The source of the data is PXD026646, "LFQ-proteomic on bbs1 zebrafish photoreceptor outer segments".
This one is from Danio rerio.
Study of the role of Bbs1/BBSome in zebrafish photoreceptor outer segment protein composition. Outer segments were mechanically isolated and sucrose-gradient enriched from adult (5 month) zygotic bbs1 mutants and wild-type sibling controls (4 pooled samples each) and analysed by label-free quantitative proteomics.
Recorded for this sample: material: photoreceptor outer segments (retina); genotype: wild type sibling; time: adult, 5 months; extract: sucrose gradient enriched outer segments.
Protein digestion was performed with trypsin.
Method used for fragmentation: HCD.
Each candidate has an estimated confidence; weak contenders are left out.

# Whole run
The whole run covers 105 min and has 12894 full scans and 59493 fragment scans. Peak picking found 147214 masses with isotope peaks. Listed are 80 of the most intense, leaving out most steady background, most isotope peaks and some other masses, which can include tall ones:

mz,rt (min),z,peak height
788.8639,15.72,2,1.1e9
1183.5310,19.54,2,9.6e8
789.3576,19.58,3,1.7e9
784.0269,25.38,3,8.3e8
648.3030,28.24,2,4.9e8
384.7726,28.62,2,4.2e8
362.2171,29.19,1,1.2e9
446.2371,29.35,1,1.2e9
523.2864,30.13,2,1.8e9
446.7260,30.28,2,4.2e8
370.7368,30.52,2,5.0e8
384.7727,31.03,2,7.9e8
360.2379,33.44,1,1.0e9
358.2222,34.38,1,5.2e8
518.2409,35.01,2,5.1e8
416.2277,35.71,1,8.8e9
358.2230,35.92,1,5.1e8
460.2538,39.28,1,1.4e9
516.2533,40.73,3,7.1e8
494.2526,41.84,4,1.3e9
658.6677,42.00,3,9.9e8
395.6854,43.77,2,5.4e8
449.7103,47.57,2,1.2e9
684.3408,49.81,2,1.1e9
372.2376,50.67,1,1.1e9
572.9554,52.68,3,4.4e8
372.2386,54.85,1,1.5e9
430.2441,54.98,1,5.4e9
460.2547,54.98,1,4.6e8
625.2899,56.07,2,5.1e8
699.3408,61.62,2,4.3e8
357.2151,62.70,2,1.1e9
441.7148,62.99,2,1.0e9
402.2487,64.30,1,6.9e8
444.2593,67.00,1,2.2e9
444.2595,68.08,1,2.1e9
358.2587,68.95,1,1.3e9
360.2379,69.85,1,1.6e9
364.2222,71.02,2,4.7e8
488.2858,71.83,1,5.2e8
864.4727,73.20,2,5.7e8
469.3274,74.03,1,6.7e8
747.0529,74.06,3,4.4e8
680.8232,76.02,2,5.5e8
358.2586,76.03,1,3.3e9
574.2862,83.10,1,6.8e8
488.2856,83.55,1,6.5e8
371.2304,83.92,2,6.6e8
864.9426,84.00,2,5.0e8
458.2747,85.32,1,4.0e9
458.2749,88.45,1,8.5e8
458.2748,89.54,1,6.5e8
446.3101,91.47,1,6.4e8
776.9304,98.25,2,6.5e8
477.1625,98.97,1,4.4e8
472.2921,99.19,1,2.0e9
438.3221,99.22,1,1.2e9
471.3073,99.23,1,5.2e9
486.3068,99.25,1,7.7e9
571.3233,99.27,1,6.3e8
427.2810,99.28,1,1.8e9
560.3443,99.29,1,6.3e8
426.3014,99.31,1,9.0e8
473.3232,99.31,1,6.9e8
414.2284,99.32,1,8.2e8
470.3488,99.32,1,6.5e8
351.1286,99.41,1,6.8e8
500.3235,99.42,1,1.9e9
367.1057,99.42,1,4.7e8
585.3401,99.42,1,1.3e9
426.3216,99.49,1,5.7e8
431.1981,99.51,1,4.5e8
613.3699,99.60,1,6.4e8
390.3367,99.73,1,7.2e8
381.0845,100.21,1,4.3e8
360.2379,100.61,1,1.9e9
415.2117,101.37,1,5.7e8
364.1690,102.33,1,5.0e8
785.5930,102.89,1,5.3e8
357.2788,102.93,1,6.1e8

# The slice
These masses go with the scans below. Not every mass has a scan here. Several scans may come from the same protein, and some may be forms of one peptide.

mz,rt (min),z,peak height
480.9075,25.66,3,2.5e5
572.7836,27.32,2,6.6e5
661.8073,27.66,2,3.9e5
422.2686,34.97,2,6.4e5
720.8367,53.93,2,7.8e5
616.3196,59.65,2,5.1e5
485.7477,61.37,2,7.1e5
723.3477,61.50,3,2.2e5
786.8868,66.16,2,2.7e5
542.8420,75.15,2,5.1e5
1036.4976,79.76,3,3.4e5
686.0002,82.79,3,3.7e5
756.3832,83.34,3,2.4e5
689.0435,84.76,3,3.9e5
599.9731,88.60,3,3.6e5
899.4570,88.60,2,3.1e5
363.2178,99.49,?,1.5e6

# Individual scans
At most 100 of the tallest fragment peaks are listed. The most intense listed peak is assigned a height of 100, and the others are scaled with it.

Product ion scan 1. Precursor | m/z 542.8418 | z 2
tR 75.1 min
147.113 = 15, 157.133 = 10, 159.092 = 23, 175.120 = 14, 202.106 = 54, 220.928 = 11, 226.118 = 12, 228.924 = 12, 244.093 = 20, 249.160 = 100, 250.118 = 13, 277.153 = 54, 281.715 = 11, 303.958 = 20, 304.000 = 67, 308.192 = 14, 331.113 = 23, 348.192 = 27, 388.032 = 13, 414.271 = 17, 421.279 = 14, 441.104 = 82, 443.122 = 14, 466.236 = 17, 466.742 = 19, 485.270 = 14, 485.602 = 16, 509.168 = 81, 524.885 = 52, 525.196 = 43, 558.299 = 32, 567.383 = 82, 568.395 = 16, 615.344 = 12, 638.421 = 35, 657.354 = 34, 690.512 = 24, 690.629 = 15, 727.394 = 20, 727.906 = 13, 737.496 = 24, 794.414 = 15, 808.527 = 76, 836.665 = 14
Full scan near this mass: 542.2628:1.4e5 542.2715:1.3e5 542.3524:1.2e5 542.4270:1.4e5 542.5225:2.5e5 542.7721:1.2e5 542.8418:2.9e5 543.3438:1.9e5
Explained peaks: [(147.113, "y1 +K"), (567.383, "y5"), (638.421, "y6 +A"), (737.496, "y7 +V"), (808.527, "y8 +A"), (277.153, "b2 +YL"), (348.192, "b3 +A"), (615.344, "b6 +VAP"), (249.160, "a2"), (421.279, "internal PPII")]
Suggested sequence: YLAVAPPIIK - 99%
Source protein: DNA damage-binding protein 1 isoform X1 (ddb1, A0AC58HT31)

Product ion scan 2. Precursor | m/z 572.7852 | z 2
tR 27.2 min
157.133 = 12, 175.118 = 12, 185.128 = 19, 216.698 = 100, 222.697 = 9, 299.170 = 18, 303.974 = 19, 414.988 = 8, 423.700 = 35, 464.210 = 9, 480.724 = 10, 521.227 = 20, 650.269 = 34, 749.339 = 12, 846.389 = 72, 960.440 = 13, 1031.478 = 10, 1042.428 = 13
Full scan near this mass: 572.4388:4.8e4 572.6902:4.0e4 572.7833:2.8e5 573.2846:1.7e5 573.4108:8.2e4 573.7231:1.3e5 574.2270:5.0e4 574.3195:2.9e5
Explained peaks: [(175.118, "y1 +R"), (464.210, "y4 +SSD"), (521.227, "y5 +G"), (650.269, "y6 +E"), (749.339, "y7 +V"), (846.389, "y8 +P"), (423.700, "y8(2+)"), (960.440, "y9 +N"), (480.724, "y9(2+)"), (1031.478, "y10 +A"), (185.128, "b2 +IA"), (299.170, "b3 +N"), (157.133, "a2")]
Suggested sequence: IANPVEGSSDR - 99%
Source protein: Pcbp2 protein (pcbp2, Q7ZVK5)

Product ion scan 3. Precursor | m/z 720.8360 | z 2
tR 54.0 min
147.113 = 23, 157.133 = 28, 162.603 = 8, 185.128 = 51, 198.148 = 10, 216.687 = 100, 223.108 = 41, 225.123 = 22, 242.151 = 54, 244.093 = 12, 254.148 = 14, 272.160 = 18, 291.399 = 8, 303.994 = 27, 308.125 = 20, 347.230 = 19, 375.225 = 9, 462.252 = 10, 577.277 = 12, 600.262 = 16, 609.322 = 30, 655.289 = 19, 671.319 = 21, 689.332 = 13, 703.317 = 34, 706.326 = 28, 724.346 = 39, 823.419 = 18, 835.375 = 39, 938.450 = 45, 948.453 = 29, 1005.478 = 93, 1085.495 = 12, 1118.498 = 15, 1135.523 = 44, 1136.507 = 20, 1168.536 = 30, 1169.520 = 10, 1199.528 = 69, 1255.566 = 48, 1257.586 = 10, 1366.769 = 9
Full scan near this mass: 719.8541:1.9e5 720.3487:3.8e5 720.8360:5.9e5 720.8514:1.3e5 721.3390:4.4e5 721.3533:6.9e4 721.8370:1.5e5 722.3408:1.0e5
Explained peaks: [(147.113, "y1 +K"), (347.230, "y3 +SI"), (462.252, "y4 +D"), (609.322, "y5 +F"), (724.346, "y6 +D"), (823.419, "y7 +V"), (938.450, "y8 +D"), (1085.495, "y9 +M[Oxidation]"), (1199.528, "y10 +N"), (600.262, "y10(2+)"), (242.151, "b2 +LQ"), (1135.523, "y10-CH4SO"), (655.289, "y11-H2O(2+)"), (225.123, "b2-NH3")]
Suggested sequence: LQNM[Oxidation]DVDFDSIK - 99%
Source protein: Complexin-4c (cplx4c, D2K293)

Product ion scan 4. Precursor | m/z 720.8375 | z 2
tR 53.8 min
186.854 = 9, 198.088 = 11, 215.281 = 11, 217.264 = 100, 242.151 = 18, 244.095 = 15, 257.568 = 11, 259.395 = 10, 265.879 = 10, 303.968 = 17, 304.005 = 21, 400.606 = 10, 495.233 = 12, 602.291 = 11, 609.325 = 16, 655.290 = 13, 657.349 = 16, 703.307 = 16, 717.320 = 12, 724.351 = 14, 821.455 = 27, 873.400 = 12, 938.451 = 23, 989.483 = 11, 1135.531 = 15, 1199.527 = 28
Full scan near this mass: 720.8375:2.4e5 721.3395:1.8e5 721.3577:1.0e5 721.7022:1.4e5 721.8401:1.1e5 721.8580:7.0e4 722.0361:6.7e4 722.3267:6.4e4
The same precursor as scan 3 and at about the same time. The peaks in common include scan 3's b2, y5, y6, y8 and y10.
Explained peaks: [(609.325, "y5"), (724.351, "y6 +D"), (938.451, "y8 +DV"), (1199.527, "y10 +NM[Oxidation]"), (242.151, "b2 +LQ"), (717.320, "b6"), (1135.531, "y10-CH4SO"), (655.290, "y11-H2O(2+)")]
Suggested sequence: LQNM[Oxidation]DVDFDSIK - 90%
Source protein: Complexin-4c (cplx4c, D2K293)

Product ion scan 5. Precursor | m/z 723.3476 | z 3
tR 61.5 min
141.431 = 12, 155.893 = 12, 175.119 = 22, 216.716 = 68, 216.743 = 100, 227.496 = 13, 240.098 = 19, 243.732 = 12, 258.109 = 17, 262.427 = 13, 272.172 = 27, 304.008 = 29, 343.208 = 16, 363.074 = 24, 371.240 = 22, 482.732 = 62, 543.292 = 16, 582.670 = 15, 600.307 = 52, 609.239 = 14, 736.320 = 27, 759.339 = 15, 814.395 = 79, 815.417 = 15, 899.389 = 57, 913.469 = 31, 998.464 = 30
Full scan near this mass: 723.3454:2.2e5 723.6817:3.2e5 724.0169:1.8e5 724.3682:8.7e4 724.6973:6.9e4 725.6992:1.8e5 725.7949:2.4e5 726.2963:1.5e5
Explained peaks: [(175.119, "y1 +R"), (272.172, "y2 +P"), (343.208, "y3 +A"), (543.292, "y5 +EA"), (600.307, "y6 +G"), (814.395, "y8 +DV"), (913.469, "y9 +V"), (736.320, "b7"), (899.389, "b8 +Y"), (998.464, "b9 +V"), (240.098, "internal EQ-H2O"), (258.109, "internal EQ")]
Suggested sequence: HPDADSLYVEQVDVGEAAPR - 99%
Source protein: Aminoacyl tRNA synthase complex-interacting multifunctional protein 1a (aimp1a, Q0P3U2)

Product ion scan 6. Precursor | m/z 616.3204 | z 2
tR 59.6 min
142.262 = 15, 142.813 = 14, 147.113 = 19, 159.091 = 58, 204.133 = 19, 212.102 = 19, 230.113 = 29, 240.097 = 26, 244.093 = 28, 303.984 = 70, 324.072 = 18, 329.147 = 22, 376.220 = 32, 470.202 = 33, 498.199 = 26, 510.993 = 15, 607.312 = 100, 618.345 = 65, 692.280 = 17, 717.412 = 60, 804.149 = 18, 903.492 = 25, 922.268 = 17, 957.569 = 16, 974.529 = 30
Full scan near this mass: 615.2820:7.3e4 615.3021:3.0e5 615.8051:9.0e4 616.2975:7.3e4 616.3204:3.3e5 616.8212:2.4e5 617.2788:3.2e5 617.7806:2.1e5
Explained peaks: [(147.113, "y1 +K"), (204.133, "y2 +G"), (376.220, "y4 +TA"), (618.345, "y6 +LE"), (717.412, "y7 +V"), (903.492, "y8 +W"), (974.529, "y9 +A"), (329.147, "b3 +QEA"), (240.097, "b2-H2O"), (498.199, "b4-NH3"), (230.113, "a2"), (607.312, "prec-H2O(2+)"), (159.091, "immonium W")]
Suggested sequence: QEAWVLETAGK - 99%
Source protein: Secernin-2 (scrn2, Q5TYS5)

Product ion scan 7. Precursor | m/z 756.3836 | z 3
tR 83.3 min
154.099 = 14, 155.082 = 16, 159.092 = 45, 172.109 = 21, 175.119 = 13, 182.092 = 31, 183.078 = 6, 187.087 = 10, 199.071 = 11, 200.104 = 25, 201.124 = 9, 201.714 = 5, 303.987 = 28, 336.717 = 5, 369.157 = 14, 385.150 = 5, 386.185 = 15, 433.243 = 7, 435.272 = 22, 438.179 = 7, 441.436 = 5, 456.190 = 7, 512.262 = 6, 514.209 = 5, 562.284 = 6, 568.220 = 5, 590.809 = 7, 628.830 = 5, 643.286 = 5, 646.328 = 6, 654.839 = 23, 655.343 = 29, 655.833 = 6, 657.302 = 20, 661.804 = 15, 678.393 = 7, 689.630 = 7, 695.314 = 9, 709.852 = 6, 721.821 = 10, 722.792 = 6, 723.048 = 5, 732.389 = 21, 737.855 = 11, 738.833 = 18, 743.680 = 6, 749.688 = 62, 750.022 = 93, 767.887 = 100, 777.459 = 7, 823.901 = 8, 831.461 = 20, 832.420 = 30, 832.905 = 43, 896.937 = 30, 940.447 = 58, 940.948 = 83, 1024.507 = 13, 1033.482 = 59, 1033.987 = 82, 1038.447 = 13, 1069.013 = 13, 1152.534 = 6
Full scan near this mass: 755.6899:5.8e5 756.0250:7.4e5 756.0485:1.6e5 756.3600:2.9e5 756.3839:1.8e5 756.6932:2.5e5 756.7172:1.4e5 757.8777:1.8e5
Explained peaks: [(433.243, "y4"), (562.284, "y5 +E"), (732.389, "y7 +GL"), (831.461, "y8 +V"), (695.314, "b7"), (1038.447, "b10 +VED"), (661.804, "b13(2+) +ING"), (767.887, "b15(2+) +LV")]
Suggested sequence: DANSHAVVEDINGLVGLESAQK selected as M+1 - 85%
Source protein: Uncharacterized protein si:dkey-273o13.3 isoform X1 (si:dkey-273o13.3, A0AC58JMM3)

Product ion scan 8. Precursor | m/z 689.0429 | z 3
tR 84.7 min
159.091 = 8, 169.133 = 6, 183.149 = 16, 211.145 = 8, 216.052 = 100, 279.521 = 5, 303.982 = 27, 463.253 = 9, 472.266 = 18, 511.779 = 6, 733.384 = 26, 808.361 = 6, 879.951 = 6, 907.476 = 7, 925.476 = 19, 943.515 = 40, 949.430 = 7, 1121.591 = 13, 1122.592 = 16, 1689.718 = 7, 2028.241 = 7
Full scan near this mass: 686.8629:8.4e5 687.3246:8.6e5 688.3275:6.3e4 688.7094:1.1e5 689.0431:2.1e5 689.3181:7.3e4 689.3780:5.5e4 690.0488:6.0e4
Explained peaks: [(733.384, "y7"), (943.515, "y9 +PI"), (472.266, "y9(2+)"), (925.476, "b8"), (1121.591, "b10 +PV"), (463.253, "y9-H2O(2+)"), (907.476, "b8-H2O"), (1122.592, "b10 13C")]
Suggested sequence: FTVHPETLPVPITDASLAR selected as M+1 - 60%
Source protein: Uncharacterized protein si:dkey-273o13.3 isoform X1 (si:dkey-273o13.3, A0AC58JMM3), if the peptide is right

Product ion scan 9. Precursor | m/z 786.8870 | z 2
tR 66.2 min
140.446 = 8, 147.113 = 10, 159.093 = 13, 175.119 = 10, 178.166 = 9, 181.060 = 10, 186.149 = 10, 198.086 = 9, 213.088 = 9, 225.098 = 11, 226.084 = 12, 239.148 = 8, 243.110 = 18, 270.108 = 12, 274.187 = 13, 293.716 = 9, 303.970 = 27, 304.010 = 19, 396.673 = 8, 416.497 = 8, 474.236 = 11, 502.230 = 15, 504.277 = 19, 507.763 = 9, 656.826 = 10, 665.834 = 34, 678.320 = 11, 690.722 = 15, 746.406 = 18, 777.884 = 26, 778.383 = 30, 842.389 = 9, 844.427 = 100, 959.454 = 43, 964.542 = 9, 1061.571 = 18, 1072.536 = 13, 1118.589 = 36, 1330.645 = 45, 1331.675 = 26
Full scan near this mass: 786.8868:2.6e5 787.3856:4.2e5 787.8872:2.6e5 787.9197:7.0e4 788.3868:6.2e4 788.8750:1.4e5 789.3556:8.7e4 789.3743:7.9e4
Explained peaks: [(175.119, "y1 +R"), (274.187, "y2 +V"), (504.277, "y4 +TE"), (746.406, "y6 +EI"), (1061.571, "y9 +PAF"), (1118.589, "y10 +G"), (1330.645, "y12 +PD"), (665.834, "y12(2+)"), (243.110, "b2 +QN"), (656.826, "y12-H2O(2+)"), (225.098, "b2-H2O"), (226.084, "b2-NH3"), (777.884, "prec-H2O(2+)"), (778.383, "prec-NH3(2+)"), (213.088, "internal PD"), (270.108, "internal PDG")]
Suggested sequence: QNPDGPAFEITEVR - 99%
Source protein: Uncharacterized protein si:dkey-273o13.3 isoform X1 (si:dkey-273o13.3, A0AC58JMM3)

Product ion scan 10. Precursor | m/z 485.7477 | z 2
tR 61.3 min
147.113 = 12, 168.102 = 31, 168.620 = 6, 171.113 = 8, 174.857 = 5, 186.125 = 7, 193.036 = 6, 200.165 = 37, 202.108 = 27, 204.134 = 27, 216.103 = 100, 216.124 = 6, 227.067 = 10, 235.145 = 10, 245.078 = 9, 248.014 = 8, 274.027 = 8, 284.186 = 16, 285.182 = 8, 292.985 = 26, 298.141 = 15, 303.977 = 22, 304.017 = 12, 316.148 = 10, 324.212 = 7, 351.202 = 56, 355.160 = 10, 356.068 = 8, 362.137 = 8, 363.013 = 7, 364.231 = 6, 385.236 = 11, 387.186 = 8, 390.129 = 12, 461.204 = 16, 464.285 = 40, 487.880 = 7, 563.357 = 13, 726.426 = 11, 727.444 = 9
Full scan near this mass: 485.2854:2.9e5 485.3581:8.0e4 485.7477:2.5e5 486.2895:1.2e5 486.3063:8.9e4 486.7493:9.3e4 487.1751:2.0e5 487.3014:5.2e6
Explained peaks: [(147.113, "y1 +K"), (204.134, "y2 +G"), (351.202, "y3 +F"), (464.285, "y4 +I"), (563.357, "y5 +V"), (726.426, "y6 +Y"), (245.078, "b2 +ED"), (186.125, "y2-H2O"), (227.067, "b2-H2O"), (390.129, "b3-H2O")]
Suggested sequence: EDYVIFGK - 99%
Source protein: Secernin-2 (scrn2, Q5TYS5)

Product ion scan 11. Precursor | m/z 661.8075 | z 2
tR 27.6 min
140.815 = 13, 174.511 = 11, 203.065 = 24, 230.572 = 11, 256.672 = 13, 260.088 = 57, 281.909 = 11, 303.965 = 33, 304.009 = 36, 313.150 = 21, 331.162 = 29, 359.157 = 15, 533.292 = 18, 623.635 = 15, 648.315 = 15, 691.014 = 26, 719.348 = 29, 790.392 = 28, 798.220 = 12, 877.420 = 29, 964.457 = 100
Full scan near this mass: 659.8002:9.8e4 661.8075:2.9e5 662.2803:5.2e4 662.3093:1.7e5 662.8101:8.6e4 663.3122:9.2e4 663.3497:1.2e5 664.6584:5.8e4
Explained peaks: [(533.292, "y5"), (648.315, "y6 +D"), (719.348, "y7 +A"), (790.392, "y8 +A"), (877.420, "y9 +S"), (964.457, "y10 +S"), (203.065, "b2 +SD"), (260.088, "b3 +G"), (359.157, "b4 +V"), (331.162, "a4")]
Suggested sequence: SDGVSSAADGSELK - 99%
Source protein: Protein FAM210B, mitochondrial (fam210b, A0A8M1N7Q3)

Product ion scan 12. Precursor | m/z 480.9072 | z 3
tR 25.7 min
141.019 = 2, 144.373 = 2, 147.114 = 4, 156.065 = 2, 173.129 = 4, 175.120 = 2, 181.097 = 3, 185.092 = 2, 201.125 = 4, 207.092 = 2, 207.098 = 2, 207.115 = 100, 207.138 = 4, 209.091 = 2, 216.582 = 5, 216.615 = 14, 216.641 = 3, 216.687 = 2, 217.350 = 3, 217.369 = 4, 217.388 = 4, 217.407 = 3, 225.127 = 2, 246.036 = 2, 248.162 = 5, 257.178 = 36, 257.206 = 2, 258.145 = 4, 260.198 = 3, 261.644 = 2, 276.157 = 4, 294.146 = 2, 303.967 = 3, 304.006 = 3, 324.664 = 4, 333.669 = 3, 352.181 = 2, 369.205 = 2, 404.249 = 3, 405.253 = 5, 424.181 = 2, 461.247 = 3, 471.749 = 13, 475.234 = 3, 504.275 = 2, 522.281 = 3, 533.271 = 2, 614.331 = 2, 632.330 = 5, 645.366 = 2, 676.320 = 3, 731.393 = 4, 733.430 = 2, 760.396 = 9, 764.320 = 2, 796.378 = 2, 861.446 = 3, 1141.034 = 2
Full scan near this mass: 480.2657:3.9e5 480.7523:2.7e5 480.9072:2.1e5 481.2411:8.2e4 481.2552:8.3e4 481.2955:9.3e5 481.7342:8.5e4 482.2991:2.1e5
Explained peaks: [(147.114, "y1 +K"), (276.157, "y2 +E"), (504.275, "y4 +LD"), (676.320, "y6 +GD"), (522.281, "b4"), (261.644, "b4(2+)"), (333.669, "b6(2+) +SG"), (258.145, "y2-H2O"), (324.664, "b6-H2O(2+)"), (475.234, "prec-NH3(3+)")]
Suggested sequence: RLDHSGVGDLDEK - 80%
Source protein: Uncharacterized protein si:dkey-273o13.3 isoform X1 (si:dkey-273o13.3, A0AC58JMM3), if the peptide is right

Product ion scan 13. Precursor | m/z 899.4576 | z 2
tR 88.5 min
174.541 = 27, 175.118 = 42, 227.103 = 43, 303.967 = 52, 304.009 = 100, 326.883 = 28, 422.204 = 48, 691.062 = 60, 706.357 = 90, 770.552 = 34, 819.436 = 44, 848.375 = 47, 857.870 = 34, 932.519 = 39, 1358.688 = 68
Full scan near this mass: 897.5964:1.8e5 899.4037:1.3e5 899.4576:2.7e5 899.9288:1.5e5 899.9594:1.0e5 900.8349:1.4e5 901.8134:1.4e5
Explained peaks: [(175.118, "y1 +R"), (706.357, "y6"), (819.436, "y7 +L"), (932.519, "y8 +L"), (1358.688, "y12"), (227.103, "b2 +EP"), (422.204, "b4-H2O"), (848.375, "b8-H2O")]
Suggested sequence: EPVNPEEALLGM[Oxidation]DLVR - 90%
Source protein: Secernin-2 (scrn2, Q5TYS5)

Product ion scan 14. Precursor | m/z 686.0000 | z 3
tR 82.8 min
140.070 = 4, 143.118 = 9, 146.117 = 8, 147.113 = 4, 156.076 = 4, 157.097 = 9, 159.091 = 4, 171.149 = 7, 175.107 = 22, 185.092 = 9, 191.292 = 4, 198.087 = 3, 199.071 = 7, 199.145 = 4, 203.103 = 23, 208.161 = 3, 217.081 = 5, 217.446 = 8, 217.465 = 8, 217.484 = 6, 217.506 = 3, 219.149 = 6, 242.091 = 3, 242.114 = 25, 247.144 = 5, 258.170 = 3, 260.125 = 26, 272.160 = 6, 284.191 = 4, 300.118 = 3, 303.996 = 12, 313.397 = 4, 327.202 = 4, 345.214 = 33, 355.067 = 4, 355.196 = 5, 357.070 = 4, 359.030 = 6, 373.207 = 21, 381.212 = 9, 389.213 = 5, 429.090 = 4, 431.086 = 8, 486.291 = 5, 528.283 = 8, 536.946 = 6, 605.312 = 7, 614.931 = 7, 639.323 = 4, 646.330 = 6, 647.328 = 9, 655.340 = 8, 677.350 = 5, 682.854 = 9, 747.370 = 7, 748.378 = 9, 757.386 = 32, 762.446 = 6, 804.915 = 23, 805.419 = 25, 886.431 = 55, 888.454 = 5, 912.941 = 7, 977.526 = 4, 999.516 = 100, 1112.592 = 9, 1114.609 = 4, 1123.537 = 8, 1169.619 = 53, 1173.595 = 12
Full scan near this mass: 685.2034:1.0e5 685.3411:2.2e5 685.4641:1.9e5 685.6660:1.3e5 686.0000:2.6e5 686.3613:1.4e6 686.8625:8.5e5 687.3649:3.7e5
Explained peaks: [(389.213, "y3 +VDR"), (762.446, "y6 +FLL"), (977.526, "y8 +NT"), (1114.609, "y9 +H"), (682.854, "y11(2+) +SY"), (804.915, "y13(2+) +PF"), (912.941, "y15(2+) +SE"), (747.370, "y12-H2O(2+)"), (300.118, "b3-H2O"), (203.103, "a2"), (805.419, "y13(2+) 13C")]
Suggested sequence: ETSEPFSYHNTFLLVDR selected as M+1 - 75%
Source protein: Secernin-2 (scrn2, Q5TYS5), if the peptide is right

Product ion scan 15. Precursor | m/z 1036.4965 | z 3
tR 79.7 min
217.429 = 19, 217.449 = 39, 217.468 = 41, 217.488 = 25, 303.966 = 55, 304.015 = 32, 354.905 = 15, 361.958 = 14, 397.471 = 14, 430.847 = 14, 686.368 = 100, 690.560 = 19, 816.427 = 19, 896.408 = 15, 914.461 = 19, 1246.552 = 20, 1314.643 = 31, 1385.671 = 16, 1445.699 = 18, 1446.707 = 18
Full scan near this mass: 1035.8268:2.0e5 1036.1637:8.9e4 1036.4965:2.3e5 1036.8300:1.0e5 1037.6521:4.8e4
Explained peaks: [(686.368, "y6"), (914.461, "y8 +DI"), (1314.643, "y12"), (1385.671, "y13 +A"), (816.427, "b7"), (1445.699, "b13"), (896.408, "b16(2+) +QM[Oxidation]A"), (1446.707, "b13 13C")]
Suggested sequence: YRLPQSAQDDATVQM[Oxidation]AGDDLDIPEELAK selected as M+2 - 60%
Source protein: Complexin-4c (cplx4c, D2K293), if the peptide is right

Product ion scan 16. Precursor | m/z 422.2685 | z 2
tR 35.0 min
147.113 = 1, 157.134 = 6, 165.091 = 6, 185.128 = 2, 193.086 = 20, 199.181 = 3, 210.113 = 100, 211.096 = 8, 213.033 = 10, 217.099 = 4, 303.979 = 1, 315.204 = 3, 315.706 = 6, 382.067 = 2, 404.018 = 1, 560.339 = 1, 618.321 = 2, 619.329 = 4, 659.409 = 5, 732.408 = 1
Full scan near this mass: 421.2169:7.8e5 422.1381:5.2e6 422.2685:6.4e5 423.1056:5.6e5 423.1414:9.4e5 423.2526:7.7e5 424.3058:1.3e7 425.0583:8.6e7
Explained peaks: [(147.113, "y1 +K"), (560.339, "y5"), (659.409, "y6 +V"), (185.128, "b2 +AI"), (157.134, "a2")]
Suggested sequence: AIVQATLK - 85%
Source protein: Aminoacyl tRNA synthase complex-interacting multifunctional protein 1a (aimp1a, Q0P3U2)

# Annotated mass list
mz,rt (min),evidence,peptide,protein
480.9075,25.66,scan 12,RLDHSGVGDLDEK (uncertain),"si:dkey-273o13.3, if the peptide is right"
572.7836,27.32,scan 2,IANPVEGSSDR,pcbp2
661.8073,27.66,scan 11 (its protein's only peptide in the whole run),SDGVSSAADGSELK,fam210b (rests on one peptide)
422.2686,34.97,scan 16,AIVQATLK,aimp1a
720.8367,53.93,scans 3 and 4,LQNM[Oxidation]DVDFDSIK,cplx4c
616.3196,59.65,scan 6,QEAWVLETAGK,scrn2
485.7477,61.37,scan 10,EDYVIFGK,scrn2
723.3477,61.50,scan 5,HPDADSLYVEQVDVGEAAPR,aimp1a
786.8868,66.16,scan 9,QNPDGPAFEITEVR,si:dkey-273o13.3
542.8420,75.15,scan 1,YLAVAPPIIK,ddb1
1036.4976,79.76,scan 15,YRLPQSAQDDATVQM[Oxidation]AGDDLDIPEELAK selected as M+2 (uncertain),"cplx4c, if the peptide is right"
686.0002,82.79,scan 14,ETSEPFSYHNTFLLVDR selected as M+1 (uncertain),"scrn2, if the peptide is right"
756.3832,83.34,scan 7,DANSHAVVEDINGLVGLESAQK selected as M+1,si:dkey-273o13.3
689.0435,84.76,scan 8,FTVHPETLPVPITDASLAR selected as M+1 (uncertain),"si:dkey-273o13.3, if the peptide is right"
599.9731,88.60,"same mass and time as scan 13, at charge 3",EPVNPEEALLGM[Oxidation]DLVR,scrn2
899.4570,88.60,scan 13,EPVNPEEALLGM[Oxidation]DLVR,scrn2
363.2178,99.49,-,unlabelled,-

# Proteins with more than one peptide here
- Scans 5 and 16: 2 peptides of Aminoacyl tRNA synthase complex-interacting multifunctional protein 1a (aimp1a, Q0P3U2). These scans cover residues 45-52 and 171-190 of its 315 residues.
- Scans 6, 10 and 13: 3 peptides of Secernin-2 (scrn2, Q5TYS5). These scans cover residues 20-27, 100-115 and 163-173 of its 415 residues. Scan 14 may belong here too.
- Scans 7 and 9: 2 peptides of Uncharacterized protein si:dkey-273o13.3 isoform X1 (si:dkey-273o13.3, A0AC58JMM3). These scans cover residues 1490-1503 and 1567-1588 of its 1602 residues. Scans 8 and 12 may belong here too.